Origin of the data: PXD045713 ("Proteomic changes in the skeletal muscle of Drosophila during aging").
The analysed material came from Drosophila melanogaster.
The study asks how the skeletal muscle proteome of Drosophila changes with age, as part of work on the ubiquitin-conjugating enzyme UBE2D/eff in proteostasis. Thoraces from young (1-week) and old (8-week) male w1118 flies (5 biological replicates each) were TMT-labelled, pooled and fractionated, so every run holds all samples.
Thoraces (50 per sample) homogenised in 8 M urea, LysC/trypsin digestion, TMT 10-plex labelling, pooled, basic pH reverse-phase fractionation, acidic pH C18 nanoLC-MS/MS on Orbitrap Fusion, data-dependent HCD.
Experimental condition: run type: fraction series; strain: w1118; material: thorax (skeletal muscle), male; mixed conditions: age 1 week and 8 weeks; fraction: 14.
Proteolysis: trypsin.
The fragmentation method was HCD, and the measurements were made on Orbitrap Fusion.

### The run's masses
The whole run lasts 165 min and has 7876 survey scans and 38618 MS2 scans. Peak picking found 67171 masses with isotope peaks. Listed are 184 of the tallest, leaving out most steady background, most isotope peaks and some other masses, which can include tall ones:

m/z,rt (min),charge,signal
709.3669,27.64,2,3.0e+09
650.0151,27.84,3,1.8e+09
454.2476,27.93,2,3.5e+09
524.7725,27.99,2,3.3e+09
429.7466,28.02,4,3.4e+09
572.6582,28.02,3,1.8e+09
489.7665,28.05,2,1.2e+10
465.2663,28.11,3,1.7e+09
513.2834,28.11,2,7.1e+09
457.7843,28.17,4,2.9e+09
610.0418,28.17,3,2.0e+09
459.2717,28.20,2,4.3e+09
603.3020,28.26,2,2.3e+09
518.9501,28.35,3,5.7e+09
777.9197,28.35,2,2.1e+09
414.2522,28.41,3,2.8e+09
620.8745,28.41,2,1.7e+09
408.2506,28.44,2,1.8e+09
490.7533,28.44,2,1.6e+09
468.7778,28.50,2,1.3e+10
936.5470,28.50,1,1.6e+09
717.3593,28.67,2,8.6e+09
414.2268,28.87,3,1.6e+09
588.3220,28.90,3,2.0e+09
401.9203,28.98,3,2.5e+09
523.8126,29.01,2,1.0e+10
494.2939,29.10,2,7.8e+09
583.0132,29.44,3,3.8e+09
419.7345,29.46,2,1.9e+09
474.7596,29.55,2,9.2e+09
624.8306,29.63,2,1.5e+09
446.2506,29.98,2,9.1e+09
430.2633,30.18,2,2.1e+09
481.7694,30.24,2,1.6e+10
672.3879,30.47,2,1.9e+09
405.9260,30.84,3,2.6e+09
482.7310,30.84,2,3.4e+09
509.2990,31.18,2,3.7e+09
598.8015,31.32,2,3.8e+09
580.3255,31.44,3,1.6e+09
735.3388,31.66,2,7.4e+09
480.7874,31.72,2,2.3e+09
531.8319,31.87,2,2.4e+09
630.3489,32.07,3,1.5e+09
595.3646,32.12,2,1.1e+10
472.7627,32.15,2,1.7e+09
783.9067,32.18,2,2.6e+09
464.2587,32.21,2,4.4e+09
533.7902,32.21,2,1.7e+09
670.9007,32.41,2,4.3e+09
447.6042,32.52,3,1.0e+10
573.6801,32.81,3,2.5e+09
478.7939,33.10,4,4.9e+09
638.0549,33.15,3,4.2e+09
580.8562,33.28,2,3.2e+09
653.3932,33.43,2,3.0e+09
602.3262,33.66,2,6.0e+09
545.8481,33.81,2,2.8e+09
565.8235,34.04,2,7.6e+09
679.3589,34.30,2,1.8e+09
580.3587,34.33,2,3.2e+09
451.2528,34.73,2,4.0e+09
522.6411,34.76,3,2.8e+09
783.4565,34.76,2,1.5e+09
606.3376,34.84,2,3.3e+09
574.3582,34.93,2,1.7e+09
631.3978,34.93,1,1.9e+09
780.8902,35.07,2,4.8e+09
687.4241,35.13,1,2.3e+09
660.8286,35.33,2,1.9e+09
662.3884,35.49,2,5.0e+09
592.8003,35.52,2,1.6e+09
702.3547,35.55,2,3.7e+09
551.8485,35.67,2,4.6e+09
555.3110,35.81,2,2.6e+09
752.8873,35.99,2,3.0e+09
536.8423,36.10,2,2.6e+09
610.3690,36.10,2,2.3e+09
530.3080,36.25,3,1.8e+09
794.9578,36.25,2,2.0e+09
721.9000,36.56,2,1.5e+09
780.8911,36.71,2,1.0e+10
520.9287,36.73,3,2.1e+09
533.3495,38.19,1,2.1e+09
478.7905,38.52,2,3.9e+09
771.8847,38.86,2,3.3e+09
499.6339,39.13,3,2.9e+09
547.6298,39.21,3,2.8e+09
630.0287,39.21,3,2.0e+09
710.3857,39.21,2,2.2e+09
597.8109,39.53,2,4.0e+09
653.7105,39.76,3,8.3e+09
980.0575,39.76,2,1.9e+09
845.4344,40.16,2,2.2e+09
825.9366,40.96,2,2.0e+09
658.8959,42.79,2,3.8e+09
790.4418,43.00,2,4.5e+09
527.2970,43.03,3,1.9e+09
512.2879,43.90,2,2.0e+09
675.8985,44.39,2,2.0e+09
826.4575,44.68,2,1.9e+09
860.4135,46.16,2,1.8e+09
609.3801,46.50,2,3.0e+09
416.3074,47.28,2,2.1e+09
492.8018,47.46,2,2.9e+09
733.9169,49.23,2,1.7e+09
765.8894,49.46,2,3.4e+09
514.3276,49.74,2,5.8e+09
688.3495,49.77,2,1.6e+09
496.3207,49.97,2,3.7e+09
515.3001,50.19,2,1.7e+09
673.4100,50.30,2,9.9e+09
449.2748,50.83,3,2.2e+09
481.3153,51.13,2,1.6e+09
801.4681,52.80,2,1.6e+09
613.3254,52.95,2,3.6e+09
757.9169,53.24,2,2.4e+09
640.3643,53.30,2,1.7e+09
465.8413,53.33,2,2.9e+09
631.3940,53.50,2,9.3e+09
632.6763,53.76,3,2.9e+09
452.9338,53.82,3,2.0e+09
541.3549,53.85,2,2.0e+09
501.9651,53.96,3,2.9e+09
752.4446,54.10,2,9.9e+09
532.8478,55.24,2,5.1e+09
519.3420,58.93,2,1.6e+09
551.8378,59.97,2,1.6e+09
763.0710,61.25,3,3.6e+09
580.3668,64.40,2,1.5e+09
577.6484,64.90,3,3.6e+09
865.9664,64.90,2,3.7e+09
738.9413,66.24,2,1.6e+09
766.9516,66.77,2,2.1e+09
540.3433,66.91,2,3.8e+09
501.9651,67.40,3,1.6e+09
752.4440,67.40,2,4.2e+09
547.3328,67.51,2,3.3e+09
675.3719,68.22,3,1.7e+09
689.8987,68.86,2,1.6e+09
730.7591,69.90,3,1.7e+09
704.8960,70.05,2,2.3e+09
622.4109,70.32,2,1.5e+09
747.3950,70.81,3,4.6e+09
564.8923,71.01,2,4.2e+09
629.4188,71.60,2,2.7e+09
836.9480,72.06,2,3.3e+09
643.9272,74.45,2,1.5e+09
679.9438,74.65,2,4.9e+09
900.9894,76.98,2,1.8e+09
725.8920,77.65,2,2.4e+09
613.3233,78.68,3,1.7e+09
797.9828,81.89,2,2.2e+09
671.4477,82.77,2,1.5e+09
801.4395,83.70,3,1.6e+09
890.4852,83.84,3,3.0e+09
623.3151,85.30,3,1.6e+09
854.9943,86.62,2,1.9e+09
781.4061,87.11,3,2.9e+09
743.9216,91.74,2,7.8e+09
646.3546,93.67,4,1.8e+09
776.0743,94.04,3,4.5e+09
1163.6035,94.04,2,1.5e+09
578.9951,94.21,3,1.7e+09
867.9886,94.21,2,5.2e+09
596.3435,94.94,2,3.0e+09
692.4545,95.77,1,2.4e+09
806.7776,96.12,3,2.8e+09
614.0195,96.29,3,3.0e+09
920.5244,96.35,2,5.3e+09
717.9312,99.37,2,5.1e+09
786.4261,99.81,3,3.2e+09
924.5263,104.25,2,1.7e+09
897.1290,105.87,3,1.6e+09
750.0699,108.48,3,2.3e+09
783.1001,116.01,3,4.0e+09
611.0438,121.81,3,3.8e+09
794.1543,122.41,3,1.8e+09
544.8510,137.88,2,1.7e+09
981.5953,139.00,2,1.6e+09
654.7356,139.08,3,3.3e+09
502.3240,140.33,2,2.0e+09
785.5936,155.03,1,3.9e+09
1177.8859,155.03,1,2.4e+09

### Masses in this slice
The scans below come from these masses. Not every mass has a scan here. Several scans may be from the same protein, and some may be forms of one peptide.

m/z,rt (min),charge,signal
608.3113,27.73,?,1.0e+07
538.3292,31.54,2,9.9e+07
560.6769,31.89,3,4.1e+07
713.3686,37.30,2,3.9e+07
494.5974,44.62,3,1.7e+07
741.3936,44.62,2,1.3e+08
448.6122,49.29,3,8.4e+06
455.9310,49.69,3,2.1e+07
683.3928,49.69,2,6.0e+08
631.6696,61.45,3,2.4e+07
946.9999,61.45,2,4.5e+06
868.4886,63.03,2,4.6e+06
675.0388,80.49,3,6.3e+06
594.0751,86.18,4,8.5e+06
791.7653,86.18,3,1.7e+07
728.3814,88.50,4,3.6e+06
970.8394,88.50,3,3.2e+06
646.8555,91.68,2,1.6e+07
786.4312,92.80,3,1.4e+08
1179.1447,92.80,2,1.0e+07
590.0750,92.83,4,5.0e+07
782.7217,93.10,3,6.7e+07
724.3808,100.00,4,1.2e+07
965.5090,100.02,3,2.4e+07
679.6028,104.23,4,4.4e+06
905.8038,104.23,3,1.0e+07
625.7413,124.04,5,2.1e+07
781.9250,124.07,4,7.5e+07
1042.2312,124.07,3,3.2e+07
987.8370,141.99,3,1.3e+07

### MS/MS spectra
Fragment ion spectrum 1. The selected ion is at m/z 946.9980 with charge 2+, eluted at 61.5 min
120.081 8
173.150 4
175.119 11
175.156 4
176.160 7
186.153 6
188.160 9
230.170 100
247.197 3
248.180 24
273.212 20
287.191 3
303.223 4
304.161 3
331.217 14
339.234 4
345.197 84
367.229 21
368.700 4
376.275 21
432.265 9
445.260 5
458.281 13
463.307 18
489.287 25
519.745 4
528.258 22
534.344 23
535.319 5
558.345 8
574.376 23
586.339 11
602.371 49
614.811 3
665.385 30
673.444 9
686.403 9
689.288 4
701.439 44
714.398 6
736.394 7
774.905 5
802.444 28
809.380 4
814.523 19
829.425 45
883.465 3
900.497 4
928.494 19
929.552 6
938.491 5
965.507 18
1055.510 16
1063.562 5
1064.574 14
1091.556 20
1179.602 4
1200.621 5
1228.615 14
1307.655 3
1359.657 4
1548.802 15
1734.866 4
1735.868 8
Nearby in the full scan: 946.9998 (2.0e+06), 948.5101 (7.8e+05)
First choice: (+229.16)-DLQQDVYHMASK(+229.16) - 0.99
Protein: ATP-dependent 6-phosphofructokinase (Pfk, P52034)
Fragment ions: 230.170 is whole tag, 345.197 is b1, 376.275 is y1, 458.281 is b2, 463.307 is y2, 534.344 is y3, 558.345 is a3, 586.339 is b3, 614.811 is b8^2, 665.385 is y4, 686.403 is a4, 714.398 is b4, 774.905 is y11^2, 802.444 is y5, 829.425 is b5, 900.497 is a6, 928.494 is b6, 938.491 is precursor-17^2, 965.507 is y6, 1063.562 is a7, 1064.574 is y7, 1091.556 is b7, 1179.602 is y8, 1200.621 is a8, 1228.615 is b8, 1307.655 is y9, 1359.657 is b9, 1548.802 is y11

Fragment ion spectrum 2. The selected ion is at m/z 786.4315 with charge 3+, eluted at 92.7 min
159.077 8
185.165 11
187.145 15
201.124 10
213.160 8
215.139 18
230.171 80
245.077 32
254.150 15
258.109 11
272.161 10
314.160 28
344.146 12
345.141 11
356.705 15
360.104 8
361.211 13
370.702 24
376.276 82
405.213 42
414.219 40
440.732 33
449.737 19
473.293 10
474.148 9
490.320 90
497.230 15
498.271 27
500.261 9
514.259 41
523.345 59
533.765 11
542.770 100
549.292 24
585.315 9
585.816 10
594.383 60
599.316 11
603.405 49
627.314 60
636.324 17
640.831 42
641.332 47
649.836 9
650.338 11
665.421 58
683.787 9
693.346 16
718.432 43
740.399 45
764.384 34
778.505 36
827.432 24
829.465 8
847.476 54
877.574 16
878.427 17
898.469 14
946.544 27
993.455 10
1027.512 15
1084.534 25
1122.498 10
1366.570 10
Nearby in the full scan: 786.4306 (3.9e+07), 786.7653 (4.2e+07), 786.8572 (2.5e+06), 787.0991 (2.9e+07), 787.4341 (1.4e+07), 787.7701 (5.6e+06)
First choice: (+229.16)-MHEISAEGITLVEDINK(+229.16) - 0.99
Protein: Protein ROP (Rop, Q07327)
Fragment ions: 159.077 is int SA, 185.165 is int LV-28, 187.145 is int IT-28, 201.124 is int IS, 213.160 is int LV, 215.139 is int IT, 230.171 is whole tag, 245.077 is int ED, 254.150 is int ISA-18, 258.109 is int AEG, 272.161 is int ISA, 314.160 is b3^2, 344.146 is int VED, 345.141 is int SAEG, 361.211 is b1, 370.702 is b4^2, 376.276 is y1, 405.213 is b5-18^2, 414.219 is b5^2, 440.732 is b6-18^2, 449.737 is b6^2, 473.293 is y2-17, 490.320 is y2, 498.271 is b2, 514.259 is b7^2, 533.765 is b8-18^2, 542.770 is b8^2, 599.316 is b9^2, 603.405 is y3, 627.314 is b3, 640.831 is b10-18^2, 641.332 is b10-18^2 13C, 649.836 is b10^2, 650.338 is b10^2 13C, 718.432 is y4, 740.399 is b4, 827.432 is b5, 829.465 is y5-18, 847.476 is y5, 898.469 is b6, 946.544 is y6, 1027.512 is b7, 1084.534 is b8

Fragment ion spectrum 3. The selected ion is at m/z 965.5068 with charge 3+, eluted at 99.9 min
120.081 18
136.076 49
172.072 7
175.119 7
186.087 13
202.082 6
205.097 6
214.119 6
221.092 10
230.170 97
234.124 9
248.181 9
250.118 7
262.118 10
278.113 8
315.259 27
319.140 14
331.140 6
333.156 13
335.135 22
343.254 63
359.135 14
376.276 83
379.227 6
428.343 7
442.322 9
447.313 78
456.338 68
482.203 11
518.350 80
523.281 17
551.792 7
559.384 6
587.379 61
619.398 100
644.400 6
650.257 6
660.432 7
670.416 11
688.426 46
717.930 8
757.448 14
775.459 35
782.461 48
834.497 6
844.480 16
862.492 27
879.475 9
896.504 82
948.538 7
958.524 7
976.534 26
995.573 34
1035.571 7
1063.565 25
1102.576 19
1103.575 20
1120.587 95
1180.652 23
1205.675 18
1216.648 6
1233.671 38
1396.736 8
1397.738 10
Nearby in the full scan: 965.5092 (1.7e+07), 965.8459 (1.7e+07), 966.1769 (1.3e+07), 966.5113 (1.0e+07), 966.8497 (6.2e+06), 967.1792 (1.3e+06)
First choice: (+229.16)-IIMTSSNSGIYGNFGQVNYTAAK(+229.16) - 0.99
Protein: Peroxisomal multifunctional enzyme type 2 (Mfe2, Q9VXJ0)
Fragment ions: 120.081 is immonium F, 136.076 is immonium Y, 172.072 is int GN, 186.087 is int GQ, 202.082 is int SN, 205.097 is int FG, 214.119 is int VN, 221.092 is int YG, 230.170 is whole tag, 234.124 is int NF-28, 250.118 is int NY-28, 262.118 is int NF, 278.113 is int NY, 315.259 is a1, 319.140 is int GNF, 333.156 is int FGQ, 335.135 is int YGN, 343.254 is b1, 376.276 is y1, 428.343 is a2, 447.313 is y2, 456.338 is b2, 482.203 is int YGNF, 518.350 is y3, 559.384 is a3, 587.379 is b3, 619.398 is y4, 660.432 is a4, 670.416 is b4-18, 688.426 is b4, 757.448 is b5-18, 775.459 is b5, 782.461 is y5, 834.497 is a6, 844.480 is b6-18, 862.492 is b6, 879.475 is y6-17, 896.504 is y6, 948.538 is a7, 958.524 is b7-18, 976.534 is b7, 995.573 is y7, 1035.571 is a8, 1063.565 is b8, 1102.576 is b9-18, 1103.575 is b9-18 13C, 1120.587 is b9, 1180.652 is y9, 1205.675 is a10, 1216.648 is b10-17, 1233.671 is b10, 1396.736 is b11, 1397.738 is b11 13C

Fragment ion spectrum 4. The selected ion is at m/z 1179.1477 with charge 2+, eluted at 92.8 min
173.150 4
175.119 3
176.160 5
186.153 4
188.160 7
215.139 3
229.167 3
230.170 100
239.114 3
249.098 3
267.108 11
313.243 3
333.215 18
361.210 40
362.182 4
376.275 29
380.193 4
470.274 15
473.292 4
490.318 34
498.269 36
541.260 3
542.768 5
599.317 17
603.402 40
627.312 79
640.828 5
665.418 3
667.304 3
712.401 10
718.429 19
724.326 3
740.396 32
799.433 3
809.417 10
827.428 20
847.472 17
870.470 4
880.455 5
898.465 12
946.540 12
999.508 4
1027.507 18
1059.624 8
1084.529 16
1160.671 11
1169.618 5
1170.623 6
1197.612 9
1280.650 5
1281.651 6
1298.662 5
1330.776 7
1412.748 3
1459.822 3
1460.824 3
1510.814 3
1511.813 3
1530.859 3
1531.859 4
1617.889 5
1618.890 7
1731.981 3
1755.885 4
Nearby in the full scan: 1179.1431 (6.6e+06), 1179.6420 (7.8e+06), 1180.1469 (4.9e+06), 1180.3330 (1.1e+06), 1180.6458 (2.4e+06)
The same neutral mass as scan 2, at another charge and at about the same time. The peaks in common include that scan's b8, b8^2, y1, y2, y3, y4, y5 and y6.
First choice: (+229.16)-MHEISAEGITLVEDINK(+229.16) - 0.99
Protein: Protein ROP (Rop, Q07327)
Fragment ions: 215.139 is int IT, 230.170 is whole tag, 239.114 is int HE-28, 249.098 is int HE-18, 267.108 is int HE, 333.215 is a1, 361.210 is b1, 362.182 is int HEI-18, 376.275 is y1, 380.193 is int HEI, 470.274 is a2, 473.292 is y2-17, 490.318 is y2, 498.269 is b2, 542.768 is b8^2, 603.402 is y3, 627.312 is b3, 640.828 is b10-18^2, 712.401 is a4, 718.429 is y4, 740.396 is b4, 799.433 is a5, 809.417 is b5-18, 827.428 is b5, 847.472 is y5, 870.470 is a6, 880.455 is b6-18, 898.465 is b6, 946.540 is y6, 999.508 is a7, 1027.507 is b7, 1059.624 is y7, 1084.529 is b8, 1160.671 is y8, 1169.618 is a9, 1170.623 is precursor-17^2, 1197.612 is b9, 1280.650 is b10-18, 1281.651 is b10-18 13C, 1298.662 is b10, 1330.776 is y10, 1459.822 is y11, 1460.824 is y11 13C, 1510.814 is b12, 1511.813 is b12 13C, 1530.859 is y12, 1531.859 is y12 13C, 1617.889 is y13, 1618.890 is y13 13C

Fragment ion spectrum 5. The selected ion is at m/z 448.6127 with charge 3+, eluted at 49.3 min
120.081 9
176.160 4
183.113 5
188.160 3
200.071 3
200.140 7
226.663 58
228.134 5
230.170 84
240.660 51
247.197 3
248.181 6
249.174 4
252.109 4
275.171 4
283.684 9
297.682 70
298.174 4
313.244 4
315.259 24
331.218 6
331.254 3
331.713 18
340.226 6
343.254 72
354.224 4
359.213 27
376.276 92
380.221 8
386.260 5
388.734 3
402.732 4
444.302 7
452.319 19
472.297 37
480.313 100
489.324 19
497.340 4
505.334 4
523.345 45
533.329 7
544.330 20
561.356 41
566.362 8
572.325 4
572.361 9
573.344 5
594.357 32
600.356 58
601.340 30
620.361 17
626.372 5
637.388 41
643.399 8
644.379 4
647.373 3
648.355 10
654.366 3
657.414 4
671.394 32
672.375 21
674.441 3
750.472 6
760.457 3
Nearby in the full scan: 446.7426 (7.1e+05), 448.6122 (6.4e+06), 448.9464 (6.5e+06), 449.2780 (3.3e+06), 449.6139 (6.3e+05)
First choice: (+229.16)-LHNLNFK(+229.16) - 0.99
Protein: Protein diaphanous (dia, P48608)
Fragment ions: 120.081 is immonium F, 200.140 is int NL-28, 228.134 is int NL, 230.170 is whole tag, 240.660 is b2^2, 252.109 is int HN, 297.682 is b3^2, 315.259 is a1, 343.254 is b1, 354.224 is b4^2, 376.276 is y1, 402.732 is b5-17^2, 452.319 is a2, 480.313 is b2, 505.334 is y2-18, 523.345 is y2, 566.362 is a3, 594.357 is b3, 620.361 is y3-17, 637.388 is y3, 750.472 is y4
Looks chimeric with: (+229.16)-ELEALNAK(+229.16) (3+), giving 472.297 is b2, 561.356 is y3, 601.340 is b3, 672.375 is b4, 674.441 is y4

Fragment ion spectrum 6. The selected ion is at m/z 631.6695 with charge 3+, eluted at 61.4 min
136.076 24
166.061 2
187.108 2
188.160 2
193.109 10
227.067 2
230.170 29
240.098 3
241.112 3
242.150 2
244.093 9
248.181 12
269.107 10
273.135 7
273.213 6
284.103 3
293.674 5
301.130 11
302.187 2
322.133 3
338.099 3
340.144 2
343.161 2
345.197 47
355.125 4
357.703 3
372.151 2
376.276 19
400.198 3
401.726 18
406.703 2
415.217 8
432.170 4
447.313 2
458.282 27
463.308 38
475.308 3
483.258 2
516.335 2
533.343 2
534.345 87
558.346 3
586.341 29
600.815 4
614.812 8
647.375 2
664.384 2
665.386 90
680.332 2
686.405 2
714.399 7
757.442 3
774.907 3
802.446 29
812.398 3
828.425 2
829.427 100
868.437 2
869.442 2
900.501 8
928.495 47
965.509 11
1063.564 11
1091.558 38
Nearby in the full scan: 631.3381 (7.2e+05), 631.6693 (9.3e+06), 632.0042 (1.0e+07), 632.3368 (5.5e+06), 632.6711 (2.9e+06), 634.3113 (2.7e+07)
Same neutral mass as scan 1, in a different charge state and at about the same time. The peaks in common include that scan's b8^2, y1, y2, y3, y4, y5, y6 and y11^2.
First choice: (+229.16)-DLQQDVYHMASK(+229.16) - 0.99
Protein: ATP-dependent 6-phosphofructokinase (Pfk, P52034)
Fragment ions: 136.076 is immonium Y, 230.170 is whole tag, 241.112 is int HM-28, 242.150 is int LQ, 244.093 is int QD, 269.107 is int HM, 273.135 is int YH-28, 301.130 is int YH, 340.144 is int HMA, 343.161 is int QDV, 345.197 is b1, 372.151 is int QQD, 376.276 is y1, 400.198 is int VYH, 401.726 is y5^2, 432.170 is int YHM, 458.282 is b2, 463.308 is y2, 483.258 is y6^2, 516.335 is y3-18, 534.345 is y3, 558.346 is a3, 586.341 is b3, 614.812 is b8^2, 647.375 is y4-18, 665.386 is y4, 680.332 is b9^2, 686.405 is a4, 714.399 is b4, 774.907 is y11^2, 802.446 is y5, 812.398 is b5-17, 829.427 is b5, 900.501 is a6, 928.495 is b6, 965.509 is y6, 1063.564 is a7, 1091.558 is b7

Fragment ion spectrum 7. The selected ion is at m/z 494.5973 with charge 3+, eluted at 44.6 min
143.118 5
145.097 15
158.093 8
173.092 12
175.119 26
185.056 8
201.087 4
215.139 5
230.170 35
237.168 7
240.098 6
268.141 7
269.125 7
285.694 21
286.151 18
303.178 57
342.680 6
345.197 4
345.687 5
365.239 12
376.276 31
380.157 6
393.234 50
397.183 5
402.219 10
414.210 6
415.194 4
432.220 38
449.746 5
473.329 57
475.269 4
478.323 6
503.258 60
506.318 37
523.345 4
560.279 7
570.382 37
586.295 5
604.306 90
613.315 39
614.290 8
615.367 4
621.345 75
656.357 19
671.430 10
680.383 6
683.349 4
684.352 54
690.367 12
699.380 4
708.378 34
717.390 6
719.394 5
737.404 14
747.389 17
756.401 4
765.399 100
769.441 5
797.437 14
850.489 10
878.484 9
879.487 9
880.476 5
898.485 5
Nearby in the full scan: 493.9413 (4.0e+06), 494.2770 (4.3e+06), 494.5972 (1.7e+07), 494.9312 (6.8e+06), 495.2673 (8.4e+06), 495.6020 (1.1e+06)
First choice: (+229.16)-YLDSGLTAEQR - 0.99
Protein: Failed axon connections (fax, Q95RI5)
Fragment ions: 145.097 is int TA-28, 158.093 is y1-17, 173.092 is int TA, 175.119 is y1, 201.087 is int AE, 215.139 is int LT, 230.170 is whole tag, 286.151 is y2-17, 303.178 is y2, 365.239 is a1, 393.234 is b1, 414.210 is y3-18, 415.194 is y3-17, 432.220 is y3, 478.323 is a2, 503.258 is y4, 506.318 is b2, 586.295 is y5-18, 604.306 is y5, 621.345 is b3, 680.383 is a4, 690.367 is b4-18, 699.380 is y6-18, 708.378 is b4, 717.390 is y6, 737.404 is a5, 747.389 is b5-18, 756.401 is y7-18, 765.399 is b5, 850.489 is a6, 878.484 is b6, 879.487 is b6 13C

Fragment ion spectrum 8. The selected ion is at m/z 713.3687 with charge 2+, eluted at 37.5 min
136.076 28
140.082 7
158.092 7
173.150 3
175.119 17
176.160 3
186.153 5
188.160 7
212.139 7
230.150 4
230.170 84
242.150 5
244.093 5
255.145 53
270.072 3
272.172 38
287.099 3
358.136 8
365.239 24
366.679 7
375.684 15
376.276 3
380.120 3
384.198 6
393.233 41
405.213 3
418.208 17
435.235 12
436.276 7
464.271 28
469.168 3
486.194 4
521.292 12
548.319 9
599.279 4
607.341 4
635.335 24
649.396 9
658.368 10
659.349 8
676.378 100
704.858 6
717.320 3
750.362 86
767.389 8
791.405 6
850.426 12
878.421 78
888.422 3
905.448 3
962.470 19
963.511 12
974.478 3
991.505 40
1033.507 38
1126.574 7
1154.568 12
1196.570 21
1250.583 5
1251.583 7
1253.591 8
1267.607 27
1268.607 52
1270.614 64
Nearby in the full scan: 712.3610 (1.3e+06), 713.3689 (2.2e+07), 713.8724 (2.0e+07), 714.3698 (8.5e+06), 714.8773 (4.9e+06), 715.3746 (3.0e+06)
First choice: (+229.16)-YAGNDQLYPR - 0.99
Protein: Glutathione S transferase E13, isoform A (GstE13, Q7JVI6)
Fragment ions: 136.076 is immonium Y, 158.092 is y1-17, 175.119 is y1, 230.170 is whole tag, 242.150 is int QL, 244.093 is int DQ, 255.145 is y2-17, 272.172 is y2, 287.099 is int GND, 358.136 is int NDQ, 365.239 is a1, 393.233 is b1, 405.213 is int QLY, 418.208 is y3-17, 435.235 is y3, 436.276 is a2, 464.271 is b2, 521.292 is b3, 548.319 is y4, 607.341 is a4, 635.335 is b4, 659.349 is y5-17, 676.378 is y5, 704.858 is precursor-17^2, 750.362 is b5, 791.405 is y6, 850.426 is a6, 878.421 is b6, 888.422 is y7-17, 905.448 is y7, 962.470 is y8, 963.511 is a7, 974.478 is b7-17, 991.505 is b7, 1033.507 is y9, 1126.574 is a8, 1154.568 is b8

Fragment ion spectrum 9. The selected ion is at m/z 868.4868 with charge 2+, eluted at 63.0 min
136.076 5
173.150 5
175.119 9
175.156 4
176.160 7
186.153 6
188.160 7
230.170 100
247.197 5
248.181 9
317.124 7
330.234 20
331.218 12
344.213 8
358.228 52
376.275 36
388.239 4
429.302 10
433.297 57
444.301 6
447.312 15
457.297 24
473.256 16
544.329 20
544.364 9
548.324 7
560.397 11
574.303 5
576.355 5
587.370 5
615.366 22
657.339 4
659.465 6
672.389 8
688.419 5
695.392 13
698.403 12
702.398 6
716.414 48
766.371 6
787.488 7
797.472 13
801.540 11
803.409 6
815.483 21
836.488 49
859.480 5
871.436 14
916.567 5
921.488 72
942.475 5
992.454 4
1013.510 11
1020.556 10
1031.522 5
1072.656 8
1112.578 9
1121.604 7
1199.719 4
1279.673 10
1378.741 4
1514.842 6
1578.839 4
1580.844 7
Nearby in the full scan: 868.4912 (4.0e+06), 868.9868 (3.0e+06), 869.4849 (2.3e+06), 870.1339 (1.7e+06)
First choice: (+229.16)-QVSATVPEFDGK(+229.16) - 0.99
Protein: SD06908p (Q8T3T8)
Fragment ions: 230.170 is whole tag, 330.234 is a1, 358.228 is b1, 376.275 is y1, 429.302 is a2, 433.297 is y2, 457.297 is b2, 544.329 is b3, 548.324 is y3, 587.370 is a4, 615.366 is b4, 688.419 is a5, 695.392 is y4, 698.403 is b5-18, 716.414 is b5, 787.488 is a6, 797.472 is b6-18, 815.483 is b6, 859.480 is precursor-18^2, 921.488 is y6, 1020.556 is y7, 1121.604 is y8, 1279.673 is y10, 1378.741 is y11

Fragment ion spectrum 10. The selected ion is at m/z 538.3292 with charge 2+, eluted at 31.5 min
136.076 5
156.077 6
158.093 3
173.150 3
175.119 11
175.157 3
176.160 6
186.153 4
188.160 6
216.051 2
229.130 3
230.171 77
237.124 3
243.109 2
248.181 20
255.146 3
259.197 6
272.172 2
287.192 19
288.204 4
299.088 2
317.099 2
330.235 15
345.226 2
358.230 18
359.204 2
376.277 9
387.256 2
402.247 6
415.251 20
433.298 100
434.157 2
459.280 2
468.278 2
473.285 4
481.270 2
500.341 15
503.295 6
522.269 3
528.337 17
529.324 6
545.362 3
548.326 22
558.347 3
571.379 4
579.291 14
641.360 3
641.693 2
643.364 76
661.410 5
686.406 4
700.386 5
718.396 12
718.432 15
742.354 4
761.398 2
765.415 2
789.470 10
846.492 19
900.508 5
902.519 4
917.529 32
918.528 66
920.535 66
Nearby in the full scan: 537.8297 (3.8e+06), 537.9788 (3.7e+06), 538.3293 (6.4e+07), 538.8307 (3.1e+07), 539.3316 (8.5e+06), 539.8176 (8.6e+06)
First choice: (+229.16)-GAGIDGK(+229.16) - 0.99
Protein: Glutamate synthase [NADH] (Glts, M9NFH8)
Fragment ions: 230.171 is whole tag, 259.197 is a1, 287.192 is b1, 330.235 is a2, 358.230 is b2, 376.277 is y1, 387.256 is a3, 415.251 is b3, 433.298 is y2, 500.341 is a4, 528.337 is b4, 529.324 is precursor-18^2, 548.326 is y3, 643.364 is b5, 661.410 is y4, 700.386 is b6, 718.432 is y5, 789.470 is y6

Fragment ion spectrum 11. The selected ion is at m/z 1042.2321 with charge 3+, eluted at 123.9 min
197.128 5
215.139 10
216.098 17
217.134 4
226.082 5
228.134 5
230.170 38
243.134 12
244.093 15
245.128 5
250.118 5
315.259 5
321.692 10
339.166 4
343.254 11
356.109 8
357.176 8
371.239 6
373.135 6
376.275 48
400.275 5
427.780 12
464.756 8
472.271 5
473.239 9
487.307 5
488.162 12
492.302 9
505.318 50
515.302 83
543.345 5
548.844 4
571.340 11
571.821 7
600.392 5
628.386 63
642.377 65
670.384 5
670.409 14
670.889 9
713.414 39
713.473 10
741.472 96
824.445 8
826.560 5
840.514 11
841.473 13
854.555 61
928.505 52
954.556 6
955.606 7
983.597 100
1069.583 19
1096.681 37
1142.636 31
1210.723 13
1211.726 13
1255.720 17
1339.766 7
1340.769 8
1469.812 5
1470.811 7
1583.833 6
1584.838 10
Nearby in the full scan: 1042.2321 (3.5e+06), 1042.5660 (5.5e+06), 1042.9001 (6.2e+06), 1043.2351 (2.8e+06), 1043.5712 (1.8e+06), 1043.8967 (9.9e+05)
First choice: (+229.16)-LGDIILEINEEDASQLTLSQAHEK(+229.16) - 0.99
Protein: IP18102p (CG17041, A2RVI0)
Fragment ions: 197.128 is int LT-18, 215.139 is int LT, 216.098 is int SQ, 226.082 is int NE-18, 228.134 is int IN, 230.170 is whole tag, 243.134 is int LE, 244.093 is int NE, 315.259 is a1, 321.692 is y3^2, 339.166 is int EIN-18, 343.254 is b1, 357.176 is int EIN, 373.135 is int NEE, 376.275 is y1, 400.275 is b2, 464.756 is y6^2, 487.307 is a3, 488.162 is int NEED, 505.318 is y2, 515.302 is b3, 571.821 is y8^2, 600.392 is a4, 628.386 is b4, 642.377 is y3, 713.414 is y4, 713.473 is a5, 741.472 is b5, 824.445 is y5-17, 826.560 is a6, 841.473 is y5, 854.555 is b6, 928.505 is y6, 955.606 is a7, 983.597 is b7, 1096.681 is b8, 1142.636 is y8, 1210.723 is b9, 1211.726 is b9 13C, 1255.720 is y9, 1339.766 is b10, 1340.769 is b10 13C, 1470.811 is y11, 1583.833 is b12, 1584.838 is b12 13C

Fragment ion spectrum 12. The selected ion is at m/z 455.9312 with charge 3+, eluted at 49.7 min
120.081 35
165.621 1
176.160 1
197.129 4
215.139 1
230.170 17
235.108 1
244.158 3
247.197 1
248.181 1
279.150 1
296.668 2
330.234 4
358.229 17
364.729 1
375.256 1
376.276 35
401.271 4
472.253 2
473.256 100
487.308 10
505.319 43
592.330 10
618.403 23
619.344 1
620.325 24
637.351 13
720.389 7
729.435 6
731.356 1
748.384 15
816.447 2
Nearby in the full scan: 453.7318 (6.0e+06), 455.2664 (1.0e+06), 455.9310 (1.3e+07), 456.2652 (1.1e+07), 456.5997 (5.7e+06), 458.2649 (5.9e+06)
First choice: (+229.16)-QDFQLEK(+229.16) - 0.99
Protein: Glutamate synthase [NADH] (Glts, M9NFH8)
Fragment ions: 120.081 is immonium F, 230.170 is whole tag, 244.158 is y2-18^2, 330.234 is a1, 358.229 is b1, 364.729 is y4-18^2, 376.276 is y1, 473.256 is b2, 487.308 is y2-18, 505.319 is y2, 592.330 is a3, 618.403 is y3, 620.325 is b3, 720.389 is a4, 729.435 is y4-17, 731.356 is b4-17, 748.384 is b4

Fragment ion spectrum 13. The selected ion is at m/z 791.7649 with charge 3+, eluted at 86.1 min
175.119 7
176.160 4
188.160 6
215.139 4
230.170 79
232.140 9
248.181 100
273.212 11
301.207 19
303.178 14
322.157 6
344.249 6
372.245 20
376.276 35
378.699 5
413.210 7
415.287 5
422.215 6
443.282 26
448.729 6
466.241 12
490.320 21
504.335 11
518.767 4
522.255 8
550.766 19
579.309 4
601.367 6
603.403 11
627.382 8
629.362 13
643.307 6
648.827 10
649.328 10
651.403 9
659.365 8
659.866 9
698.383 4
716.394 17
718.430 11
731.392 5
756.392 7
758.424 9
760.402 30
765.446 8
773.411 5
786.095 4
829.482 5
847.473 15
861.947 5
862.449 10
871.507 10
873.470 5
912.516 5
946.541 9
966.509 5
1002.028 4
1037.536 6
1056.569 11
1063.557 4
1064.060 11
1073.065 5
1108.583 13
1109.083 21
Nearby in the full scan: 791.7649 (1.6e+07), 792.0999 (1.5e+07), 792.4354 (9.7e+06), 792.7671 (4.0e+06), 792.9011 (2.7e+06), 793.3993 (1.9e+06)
Against scan 4, the neutral mass is about 15.99 Da heavier. The peaks in common include scan 4's y1, y2, y3, y4, y5 and y6. Shifted by that mass, divided by the ion's charge: scan 4's b3 to 643.307, b4 to 756.392, b8^2 to 550.766.
First choice: (+229.16)-M(+15.99)HEISAEGITLVEDINK(+229.16) - 0.99
Protein: Protein ROP (Rop, Q07327)
Fragment ions: 230.170 is whole tag, 322.157 is b3^2, 376.276 is y1, 378.699 is b4^2, 413.210 is b5-18^2, 422.215 is b5^2, 448.729 is b6-18^2, 490.320 is y2, 522.255 is b7^2, 550.766 is b8^2, 579.309 is b3-64, 603.403 is y3, 643.307 is b3, 648.827 is b10-18^2, 649.328 is b10-18^2 13C, 718.430 is y4, 756.392 is b4, 786.095 is precursor-17^3, 847.473 is y5, 946.541 is y6

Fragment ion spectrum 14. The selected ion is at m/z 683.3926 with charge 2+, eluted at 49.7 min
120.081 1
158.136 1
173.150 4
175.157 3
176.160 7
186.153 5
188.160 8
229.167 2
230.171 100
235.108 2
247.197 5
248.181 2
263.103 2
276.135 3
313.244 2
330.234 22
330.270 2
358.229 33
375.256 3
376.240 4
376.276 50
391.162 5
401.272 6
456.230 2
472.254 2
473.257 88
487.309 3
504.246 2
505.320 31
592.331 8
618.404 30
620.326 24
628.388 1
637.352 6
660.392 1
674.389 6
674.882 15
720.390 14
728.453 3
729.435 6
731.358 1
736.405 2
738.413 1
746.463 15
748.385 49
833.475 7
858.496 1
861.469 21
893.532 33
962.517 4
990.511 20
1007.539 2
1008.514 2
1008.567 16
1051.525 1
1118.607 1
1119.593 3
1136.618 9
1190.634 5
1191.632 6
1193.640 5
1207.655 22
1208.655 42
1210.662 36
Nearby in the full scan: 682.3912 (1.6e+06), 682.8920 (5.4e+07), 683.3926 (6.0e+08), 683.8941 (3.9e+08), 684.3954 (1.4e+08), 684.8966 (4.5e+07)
The same neutral mass as scan 12, in a different charge state and at about the same time. Shared peaks include scan 12's b1, b2, b3, b4, y1, y2 and y3.
First choice: (+229.16)-QDFQLEK(+229.16) - 0.99
Protein: Glutamate synthase [NADH] (Glts, M9NFH8)
Fragment ions: 120.081 is immonium F, 230.171 is whole tag, 235.108 is int DF-28, 263.103 is int DF, 276.135 is int FQ, 330.234 is a1, 358.229 is b1, 376.276 is y1, 391.162 is int DFQ, 456.230 is b2-17, 473.257 is b2, 487.309 is y2-18, 504.246 is int DFQL, 505.320 is y2, 592.331 is a3, 618.404 is y3, 620.326 is b3, 674.389 is precursor-18^2, 674.882 is precursor-17^2, 720.390 is a4, 728.453 is y4-18, 729.435 is y4-17, 731.358 is b4-17, 746.463 is y4, 748.385 is b4, 833.475 is a5, 861.469 is b5, 893.532 is y5, 962.517 is a6, 990.511 is b6, 1008.567 is y6

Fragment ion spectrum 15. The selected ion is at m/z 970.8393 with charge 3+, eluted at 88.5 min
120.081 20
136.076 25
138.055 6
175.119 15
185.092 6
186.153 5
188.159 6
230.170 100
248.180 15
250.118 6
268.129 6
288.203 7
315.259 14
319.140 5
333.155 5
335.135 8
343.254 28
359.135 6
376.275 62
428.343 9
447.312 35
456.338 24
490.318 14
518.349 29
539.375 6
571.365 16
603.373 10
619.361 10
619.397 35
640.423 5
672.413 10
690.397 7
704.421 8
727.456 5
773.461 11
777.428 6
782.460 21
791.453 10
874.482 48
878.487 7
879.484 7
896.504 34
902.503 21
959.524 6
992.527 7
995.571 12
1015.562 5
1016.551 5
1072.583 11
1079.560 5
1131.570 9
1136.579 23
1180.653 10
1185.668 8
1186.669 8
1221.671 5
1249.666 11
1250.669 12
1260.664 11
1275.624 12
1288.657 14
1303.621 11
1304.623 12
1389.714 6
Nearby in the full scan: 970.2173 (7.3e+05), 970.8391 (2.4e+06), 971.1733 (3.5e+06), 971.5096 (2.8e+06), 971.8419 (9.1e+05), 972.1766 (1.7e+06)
Relative to scan 3, the neutral mass is about 16.00 Da heavier. The peaks in common include scan 3's y1, y2, y3, y4, y5, y6, y7 and y9. Shifted by that mass: scan 3's b3 to 603.373, b4 to 704.421, b5 to 791.453, b6 to 878.487, b7 to 992.527.
First choice: (+229.16)-IIM(+15.99)TSSNSGIYGNFGQVNYTAAK(+229.16) - 0.99
Protein: Peroxisomal multifunctional enzyme type 2 (Mfe2, Q9VXJ0)
Fragment ions: 120.081 is immonium F, 136.076 is immonium Y, 230.170 is whole tag, 315.259 is a1, 319.140 is int GNF, 333.155 is int FGQ, 335.135 is int YGN, 343.254 is b1, 376.275 is y1, 428.343 is a2, 447.312 is y2, 456.338 is b2, 518.349 is y3, 539.375 is b3-64, 603.373 is b3, 619.397 is y4, 640.423 is b4-64, 704.421 is b4, 727.456 is b5-64, 782.460 is y5, 791.453 is b5, 878.487 is b6, 879.484 is y6-17, 896.504 is y6, 992.527 is b7, 995.571 is y7, 1015.562 is b8-64, 1072.583 is b9-64, 1079.560 is b8, 1136.579 is b9, 1180.653 is y9, 1185.668 is b10-64, 1186.669 is b10-64 13C, 1221.671 is a10, 1249.666 is b10, 1250.669 is b10 13C, 1275.624 is y22-18^2

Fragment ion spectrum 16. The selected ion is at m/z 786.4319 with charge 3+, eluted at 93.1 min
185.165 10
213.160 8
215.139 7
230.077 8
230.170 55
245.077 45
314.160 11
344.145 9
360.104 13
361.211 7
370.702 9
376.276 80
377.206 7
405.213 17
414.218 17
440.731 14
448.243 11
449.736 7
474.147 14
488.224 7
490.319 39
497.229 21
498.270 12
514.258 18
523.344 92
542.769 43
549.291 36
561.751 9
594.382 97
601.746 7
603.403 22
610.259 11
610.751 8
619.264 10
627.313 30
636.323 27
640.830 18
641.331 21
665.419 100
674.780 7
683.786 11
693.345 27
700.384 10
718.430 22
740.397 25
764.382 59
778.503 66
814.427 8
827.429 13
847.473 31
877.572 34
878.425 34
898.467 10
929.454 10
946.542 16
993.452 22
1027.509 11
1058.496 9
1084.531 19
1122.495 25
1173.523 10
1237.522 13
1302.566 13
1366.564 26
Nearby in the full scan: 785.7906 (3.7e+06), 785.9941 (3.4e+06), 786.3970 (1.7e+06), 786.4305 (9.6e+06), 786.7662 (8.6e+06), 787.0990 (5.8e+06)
Same precursor as scan 2 and at about the same time. Recurring here: that scan's b8, b8^2, y1, y2, y3, y4, y5 and y6.
First choice: (+229.16)-MHEISAEGITLVEDINK(+229.16) - 0.99
Protein: Protein ROP (Rop, Q07327)
Fragment ions: 230.170 is whole tag, 314.160 is b3^2, 344.145 is int VED, 361.211 is b1, 370.702 is b4^2, 376.276 is y1, 405.213 is b5-18^2, 414.218 is b5^2, 440.731 is b6-18^2, 449.736 is b6^2, 490.319 is y2, 498.270 is b2, 514.258 is b7^2, 542.769 is b8^2, 603.403 is y3, 627.313 is b3, 640.830 is b10-18^2, 641.331 is b10-18^2 13C, 718.430 is y4, 740.397 is b4, 827.429 is b5, 847.473 is y5, 898.467 is b6, 946.542 is y6, 1027.509 is b7, 1084.531 is b8

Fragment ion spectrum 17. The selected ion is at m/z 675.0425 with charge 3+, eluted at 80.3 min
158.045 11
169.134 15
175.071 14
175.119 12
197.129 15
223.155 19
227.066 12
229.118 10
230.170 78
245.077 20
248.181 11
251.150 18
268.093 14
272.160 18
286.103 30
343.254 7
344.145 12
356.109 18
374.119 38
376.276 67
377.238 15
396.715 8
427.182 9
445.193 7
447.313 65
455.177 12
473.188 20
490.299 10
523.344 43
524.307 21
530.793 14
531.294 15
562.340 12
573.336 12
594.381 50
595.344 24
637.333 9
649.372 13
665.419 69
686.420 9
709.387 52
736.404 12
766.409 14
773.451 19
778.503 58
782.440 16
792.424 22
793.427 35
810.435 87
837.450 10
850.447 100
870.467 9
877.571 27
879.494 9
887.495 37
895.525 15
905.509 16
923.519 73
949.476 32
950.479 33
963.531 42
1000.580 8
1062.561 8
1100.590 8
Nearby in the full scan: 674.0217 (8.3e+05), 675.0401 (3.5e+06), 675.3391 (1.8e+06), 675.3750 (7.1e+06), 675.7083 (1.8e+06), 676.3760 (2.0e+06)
First choice: (+229.16)-FFANTLHLGGSSDAK(+229.16) - 0.90
Protein: NAD-dependent protein deacetylase Sirt2 (Sirt2, Q9I7I7)
Fragment ions: 175.071 is int SS, 223.155 is int LH-28, 230.170 is whole tag, 251.150 is int LH, 376.276 is y1, 377.238 is b1, 447.313 is y2, 524.307 is b2, 530.793 is b7^2, 531.294 is b7^2 13C, 562.340 is y3, 595.344 is b3, 649.372 is y4, 709.387 is b4, 736.404 is y5, 782.440 is a5, 792.424 is b5-18, 793.427 is y6, 810.435 is b5, 850.447 is y7, 895.525 is a6, 905.509 is b6-18, 923.519 is b6, 963.531 is y8, 1100.590 is y9

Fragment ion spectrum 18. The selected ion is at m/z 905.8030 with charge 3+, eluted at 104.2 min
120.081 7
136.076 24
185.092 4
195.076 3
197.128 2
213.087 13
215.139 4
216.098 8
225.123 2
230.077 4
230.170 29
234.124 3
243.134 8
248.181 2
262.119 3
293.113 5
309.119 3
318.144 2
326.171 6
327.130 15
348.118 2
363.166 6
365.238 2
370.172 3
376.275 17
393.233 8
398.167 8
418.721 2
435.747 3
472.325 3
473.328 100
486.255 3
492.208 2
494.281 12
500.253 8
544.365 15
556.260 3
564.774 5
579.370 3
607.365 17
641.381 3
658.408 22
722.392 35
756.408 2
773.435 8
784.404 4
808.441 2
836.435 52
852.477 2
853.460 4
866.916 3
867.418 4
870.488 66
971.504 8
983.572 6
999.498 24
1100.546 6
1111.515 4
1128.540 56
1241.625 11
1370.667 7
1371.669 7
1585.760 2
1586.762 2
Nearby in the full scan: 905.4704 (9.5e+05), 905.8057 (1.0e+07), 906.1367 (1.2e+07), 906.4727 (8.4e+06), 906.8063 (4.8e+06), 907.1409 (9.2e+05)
First choice: (+229.16)-YTIDNYELETNFLPDNAPK(+229.16) - 0.99
Protein: MIP14068p (CheA7a-RA, C9QNX0)
Fragment ions: 120.081 is immonium F, 136.076 is immonium Y, 185.092 is int PD-28, 197.128 is int TI-18, 213.087 is int PD, 215.139 is int TI, 216.098 is int TN, 225.123 is int EL-18, 230.077 is int DN, 230.170 is whole tag, 234.124 is int NF-28, 243.134 is int EL, 262.119 is int NF, 293.113 is int YE, 326.171 is int LPD, 327.130 is int PDN, 363.166 is int TNF, 365.238 is a1, 376.275 is y1, 393.233 is b1, 398.167 is int PDNA, 435.747 is y6^2, 473.328 is y2, 492.208 is int ETNF, 494.281 is b2, 544.365 is y3, 579.370 is a3, 607.365 is b3, 641.381 is y4-17, 658.408 is y4, 722.392 is b4, 756.408 is y5-17, 773.435 is y5, 808.441 is a5, 836.435 is b5, 852.477 is y6-18, 853.460 is y6-17, 870.488 is y6, 971.504 is a6, 983.572 is y7, 999.498 is b6, 1100.546 is a7, 1111.515 is b7-17, 1128.540 is b7, 1241.625 is b8, 1370.667 is b9, 1371.669 is b9 13C, 1585.760 is b11, 1586.762 is b11 13C

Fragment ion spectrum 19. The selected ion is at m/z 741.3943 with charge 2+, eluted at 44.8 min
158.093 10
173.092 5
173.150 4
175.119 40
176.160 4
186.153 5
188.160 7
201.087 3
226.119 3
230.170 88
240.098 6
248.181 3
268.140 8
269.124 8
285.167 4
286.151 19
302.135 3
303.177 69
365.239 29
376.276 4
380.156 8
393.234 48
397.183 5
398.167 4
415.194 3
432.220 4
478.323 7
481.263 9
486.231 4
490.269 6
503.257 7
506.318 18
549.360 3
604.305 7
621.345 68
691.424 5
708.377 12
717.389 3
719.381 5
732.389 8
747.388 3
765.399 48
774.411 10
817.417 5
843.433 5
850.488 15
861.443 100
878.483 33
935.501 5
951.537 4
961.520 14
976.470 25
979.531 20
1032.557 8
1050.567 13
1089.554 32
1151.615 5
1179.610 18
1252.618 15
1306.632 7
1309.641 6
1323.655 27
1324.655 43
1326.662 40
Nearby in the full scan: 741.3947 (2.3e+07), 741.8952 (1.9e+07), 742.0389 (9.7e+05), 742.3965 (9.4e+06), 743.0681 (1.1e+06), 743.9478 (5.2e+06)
The same neutral mass as scan 7, in a different charge state and at about the same time. Recurring here: scan 7's b5, b6, y1, y2, y3, y4, y5 and y6.
First choice: (+229.16)-YLDSGLTAEQR - 0.99
Protein: Failed axon connections (fax, Q95RI5)
Fragment ions: 158.093 is y1-17, 173.092 is int TA, 175.119 is y1, 201.087 is int AE, 230.170 is whole tag, 285.167 is y2-18, 286.151 is y2-17, 302.135 is int TAE, 303.177 is y2, 365.239 is a1, 393.234 is b1, 415.194 is y3-17, 432.220 is y3, 478.323 is a2, 486.231 is y4-17, 503.257 is y4, 506.318 is b2, 604.305 is y5, 621.345 is b3, 708.377 is b4, 717.389 is y6, 732.389 is precursor-18^2, 747.388 is b5-18, 765.399 is b5, 774.411 is y7, 843.433 is y8-18, 850.488 is a6, 861.443 is y8, 878.483 is b6, 951.537 is a7, 961.520 is b7-18, 976.470 is y9, 979.531 is b7, 1032.557 is b8-18, 1050.567 is b8, 1089.554 is y10, 1151.615 is a9, 1179.610 is b9

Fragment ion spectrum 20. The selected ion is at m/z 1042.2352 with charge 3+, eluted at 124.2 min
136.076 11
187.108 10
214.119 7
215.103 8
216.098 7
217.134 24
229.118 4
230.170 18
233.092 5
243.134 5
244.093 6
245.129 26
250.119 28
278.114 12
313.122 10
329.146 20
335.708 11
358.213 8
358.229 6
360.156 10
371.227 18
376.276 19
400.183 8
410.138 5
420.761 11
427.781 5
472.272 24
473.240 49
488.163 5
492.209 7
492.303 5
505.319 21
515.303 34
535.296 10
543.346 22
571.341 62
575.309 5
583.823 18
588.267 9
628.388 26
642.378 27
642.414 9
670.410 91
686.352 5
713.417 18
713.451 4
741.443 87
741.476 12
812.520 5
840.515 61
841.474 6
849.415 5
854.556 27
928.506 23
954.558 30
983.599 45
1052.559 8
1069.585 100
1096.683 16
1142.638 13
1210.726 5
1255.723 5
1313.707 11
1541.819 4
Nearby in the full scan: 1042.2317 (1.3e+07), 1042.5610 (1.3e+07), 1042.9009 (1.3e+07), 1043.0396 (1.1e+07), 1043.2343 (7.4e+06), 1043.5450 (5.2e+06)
Same precursor as scan 11 and at about the same time. The peaks in common include scan 11's y1, y2, y3, y4, y5, y6, y8 and y9.
First choice: (+229.16)-LGDIILEINEEDASQLTLSQAHEK(+229.16) - 0.99
Protein: IP18102p (CG17041, A2RVI0)
Fragment ions: 230.170 is whole tag, 376.276 is y1, 488.163 is int NEED, 505.319 is y2, 515.303 is b3, 628.388 is b4, 642.378 is y3, 713.417 is y4, 741.476 is b5, 841.474 is y5, 854.556 is b6, 928.506 is y6, 983.599 is b7, 1096.683 is b8, 1142.638 is y8, 1210.726 is b9, 1255.723 is y9

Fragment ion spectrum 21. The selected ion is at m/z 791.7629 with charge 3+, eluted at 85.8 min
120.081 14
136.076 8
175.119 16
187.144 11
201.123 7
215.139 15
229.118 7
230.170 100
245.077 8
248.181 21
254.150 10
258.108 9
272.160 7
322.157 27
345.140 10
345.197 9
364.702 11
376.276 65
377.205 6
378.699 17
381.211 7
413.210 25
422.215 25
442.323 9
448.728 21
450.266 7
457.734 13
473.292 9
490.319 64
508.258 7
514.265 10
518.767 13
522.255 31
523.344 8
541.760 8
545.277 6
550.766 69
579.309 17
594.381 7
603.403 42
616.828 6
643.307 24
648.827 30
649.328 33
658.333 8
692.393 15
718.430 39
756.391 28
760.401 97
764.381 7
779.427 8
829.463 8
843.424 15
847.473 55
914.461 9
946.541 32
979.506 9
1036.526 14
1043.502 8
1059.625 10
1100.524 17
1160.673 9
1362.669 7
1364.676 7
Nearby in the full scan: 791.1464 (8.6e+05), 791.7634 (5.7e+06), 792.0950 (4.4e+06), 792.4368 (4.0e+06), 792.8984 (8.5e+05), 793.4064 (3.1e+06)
Same precursor as scan 13 and at about the same time. The peaks in common include scan 13's b7^2, b8^2, y1, y2, y3, y4, y5 and y6.
First choice: (+229.16)-M(+15.99)HEISAEGITLVEDINK(+229.16) - 0.99
Protein: Protein ROP (Rop, Q07327)
Fragment ions: 187.144 is int IT-28, 201.123 is int IS, 215.139 is int IT, 229.118 is int VE, 230.170 is whole tag, 245.077 is int ED, 254.150 is int ISA-18, 258.108 is int AEG, 272.160 is int ISA, 322.157 is b3^2, 345.140 is int SAEG, 376.276 is y1, 377.205 is b1, 378.699 is b4^2, 413.210 is b5-18^2, 422.215 is b5^2, 448.728 is b6-18^2, 450.266 is b2-64, 457.734 is b6^2, 473.292 is y2-17, 490.319 is y2, 514.265 is b2, 522.255 is b7^2, 541.760 is b8-18^2, 550.766 is b8^2, 579.309 is b3-64, 603.403 is y3, 643.307 is b3, 648.827 is b10-18^2, 649.328 is b10-18^2 13C, 692.393 is b4-64, 718.430 is y4, 756.391 is b4, 779.427 is b5-64, 829.463 is y5-18, 843.424 is b5, 847.473 is y5, 914.461 is b6, 946.541 is y6, 979.506 is b7-64, 1036.526 is b8-64, 1043.502 is b7, 1059.625 is y7, 1100.524 is b8, 1160.673 is y8

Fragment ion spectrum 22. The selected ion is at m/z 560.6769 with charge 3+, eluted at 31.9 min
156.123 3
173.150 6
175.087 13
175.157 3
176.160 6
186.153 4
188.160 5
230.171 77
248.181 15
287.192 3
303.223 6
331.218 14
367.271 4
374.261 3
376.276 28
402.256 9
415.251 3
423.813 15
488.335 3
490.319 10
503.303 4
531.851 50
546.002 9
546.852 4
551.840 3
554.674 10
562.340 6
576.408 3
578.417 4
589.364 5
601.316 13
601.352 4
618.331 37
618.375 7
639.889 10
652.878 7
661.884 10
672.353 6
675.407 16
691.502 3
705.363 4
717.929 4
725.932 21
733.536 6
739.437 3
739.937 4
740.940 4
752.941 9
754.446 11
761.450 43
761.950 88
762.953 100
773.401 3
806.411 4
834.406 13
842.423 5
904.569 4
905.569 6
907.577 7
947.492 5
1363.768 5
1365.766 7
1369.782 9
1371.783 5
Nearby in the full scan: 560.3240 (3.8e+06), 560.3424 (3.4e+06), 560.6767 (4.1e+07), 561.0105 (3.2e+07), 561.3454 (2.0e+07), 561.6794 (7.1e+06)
First choice: (+229.16)-TATDSEIK(+229.16)K(+229.16) - 0.99
Protein: RH07106p (Dmel\CG3061, Q9VFP0)
Fragment ions: 230.171 is whole tag, 303.223 is a1, 331.218 is b1, 367.271 is y2^2, 374.261 is a2, 376.276 is y1, 402.256 is b2, 423.813 is y3^2, 488.335 is y4^2, 503.303 is b3, 531.851 is y5^2, 554.674 is precursor-18^3, 589.364 is y6^2, 618.331 is b4, 639.889 is y7^2, 652.878 is b8^2, 675.407 is y8^2, 705.363 is b5, 733.536 is y2, 806.411 is a6, 834.406 is b6, 947.492 is b7

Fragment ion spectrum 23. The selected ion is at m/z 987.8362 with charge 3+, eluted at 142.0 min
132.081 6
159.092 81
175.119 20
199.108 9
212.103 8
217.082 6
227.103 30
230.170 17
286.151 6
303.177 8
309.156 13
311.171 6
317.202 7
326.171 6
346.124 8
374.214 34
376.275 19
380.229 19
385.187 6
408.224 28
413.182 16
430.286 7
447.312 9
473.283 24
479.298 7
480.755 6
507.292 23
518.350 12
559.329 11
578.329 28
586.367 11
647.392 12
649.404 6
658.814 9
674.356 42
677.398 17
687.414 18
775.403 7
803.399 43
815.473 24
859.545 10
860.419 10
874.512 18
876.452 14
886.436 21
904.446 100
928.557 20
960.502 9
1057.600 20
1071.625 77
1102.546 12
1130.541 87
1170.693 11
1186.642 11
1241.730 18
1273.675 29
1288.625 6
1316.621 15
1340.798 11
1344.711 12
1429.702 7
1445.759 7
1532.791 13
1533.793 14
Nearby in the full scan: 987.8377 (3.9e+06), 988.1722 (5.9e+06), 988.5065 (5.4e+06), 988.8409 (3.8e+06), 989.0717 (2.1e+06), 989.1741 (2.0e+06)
First choice: (+229.16)-SLEDETPEWLSTASEEIQTLVAQR - 0.99
Protein: Exocyst complex component 8 (exo84-RA, H1UUJ5)
Fragment ions: 159.092 is immonium W, 175.119 is y1, 199.108 is int TP, 217.082 is int SE, 227.103 is int PE, 230.170 is whole tag, 286.151 is y2-17, 303.177 is y2, 317.202 is b1, 346.124 is int DET, 374.214 is y3, 413.182 is int PEW, 430.286 is b2, 473.283 is y4, 559.329 is b3, 586.367 is y5, 674.356 is b4, 687.414 is y6, 775.403 is a5, 803.399 is b5, 815.473 is y7, 876.452 is a6, 886.436 is b6-18, 904.446 is b6, 928.557 is y8, 1057.600 is y9, 1102.546 is a8, 1130.541 is b8, 1186.642 is y10, 1273.675 is y11, 1288.625 is a9, 1316.621 is b9, 1344.711 is y12, 1429.702 is b10, 1445.759 is y13, 1532.791 is y14, 1533.793 is y14 13C

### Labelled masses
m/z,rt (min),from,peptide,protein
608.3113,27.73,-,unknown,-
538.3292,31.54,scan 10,(+229.16)-GAGIDGK(+229.16),Glts
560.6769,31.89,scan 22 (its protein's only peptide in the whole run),(+229.16)-TATDSEIK(+229.16)K(+229.16),RH07106p (Q9VFP0) (rests on one peptide)
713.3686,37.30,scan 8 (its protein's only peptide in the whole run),(+229.16)-YAGNDQLYPR,GstE13 (rests on one peptide)
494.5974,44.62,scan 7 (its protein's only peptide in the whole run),(+229.16)-YLDSGLTAEQR,fax (rests on one peptide)
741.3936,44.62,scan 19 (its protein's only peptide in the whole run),(+229.16)-YLDSGLTAEQR,fax (rests on one peptide)
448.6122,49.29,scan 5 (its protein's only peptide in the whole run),(+229.16)-LHNLNFK(+229.16),dia (rests on one peptide)
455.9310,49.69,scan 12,(+229.16)-QDFQLEK(+229.16),Glts
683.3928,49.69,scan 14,(+229.16)-QDFQLEK(+229.16),Glts
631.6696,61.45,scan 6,(+229.16)-DLQQDVYHMASK(+229.16),Pfk
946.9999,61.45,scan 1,(+229.16)-DLQQDVYHMASK(+229.16),Pfk
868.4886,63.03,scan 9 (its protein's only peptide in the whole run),(+229.16)-QVSATVPEFDGK(+229.16),SD06908p (Q8T3T8) (rests on one peptide)
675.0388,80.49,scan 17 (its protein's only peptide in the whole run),(+229.16)-FFANTLHLGGSSDAK(+229.16),Sirt2 (rests on one peptide)
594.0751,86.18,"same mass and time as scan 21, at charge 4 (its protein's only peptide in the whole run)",(+229.16)-M(+15.99)HEISAEGITLVEDINK(+229.16),Rop (rests on one peptide)
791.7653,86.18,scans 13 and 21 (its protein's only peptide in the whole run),(+229.16)-M(+15.99)HEISAEGITLVEDINK(+229.16),Rop (rests on one peptide)
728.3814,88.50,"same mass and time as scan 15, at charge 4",(+229.16)-IIM(+15.99)TSSNSGIYGNFGQVNYTAAK(+229.16),Mfe2
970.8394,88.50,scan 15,(+229.16)-IIM(+15.99)TSSNSGIYGNFGQVNYTAAK(+229.16),Mfe2
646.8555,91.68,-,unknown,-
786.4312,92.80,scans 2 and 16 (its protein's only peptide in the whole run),(+229.16)-MHEISAEGITLVEDINK(+229.16),Rop (rests on one peptide)
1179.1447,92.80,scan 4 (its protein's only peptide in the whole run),(+229.16)-MHEISAEGITLVEDINK(+229.16),Rop (rests on one peptide)
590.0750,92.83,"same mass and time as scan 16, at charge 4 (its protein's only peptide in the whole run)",(+229.16)-MHEISAEGITLVEDINK(+229.16),Rop (rests on one peptide)
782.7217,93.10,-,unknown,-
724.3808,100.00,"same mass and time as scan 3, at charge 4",(+229.16)-IIMTSSNSGIYGNFGQVNYTAAK(+229.16),Mfe2
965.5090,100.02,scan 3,(+229.16)-IIMTSSNSGIYGNFGQVNYTAAK(+229.16),Mfe2
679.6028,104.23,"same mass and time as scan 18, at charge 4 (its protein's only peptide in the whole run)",(+229.16)-YTIDNYELETNFLPDNAPK(+229.16),CheA7a-RA (rests on one peptide)
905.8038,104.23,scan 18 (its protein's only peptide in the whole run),(+229.16)-YTIDNYELETNFLPDNAPK(+229.16),CheA7a-RA (rests on one peptide)
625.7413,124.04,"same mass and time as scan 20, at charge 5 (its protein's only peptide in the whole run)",(+229.16)-LGDIILEINEEDASQLTLSQAHEK(+229.16),IP18102p (A2RVI0) (rests on one peptide)
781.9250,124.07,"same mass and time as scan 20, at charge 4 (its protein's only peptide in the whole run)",(+229.16)-LGDIILEINEEDASQLTLSQAHEK(+229.16),IP18102p (A2RVI0) (rests on one peptide)
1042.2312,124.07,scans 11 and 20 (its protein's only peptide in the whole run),(+229.16)-LGDIILEINEEDASQLTLSQAHEK(+229.16),IP18102p (A2RVI0) (rests on one peptide)
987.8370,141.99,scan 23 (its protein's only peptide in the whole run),(+229.16)-SLEDETPEWLSTASEEIQTLVAQR,exo84-RA (rests on one peptide)

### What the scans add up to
- Scans 10, 12 and 14: 2 peptides of Glutamate synthase [NADH] (Glts, M9NFH8). These scans cover residues 705-711 and 1307-1313 of its 2115 residues.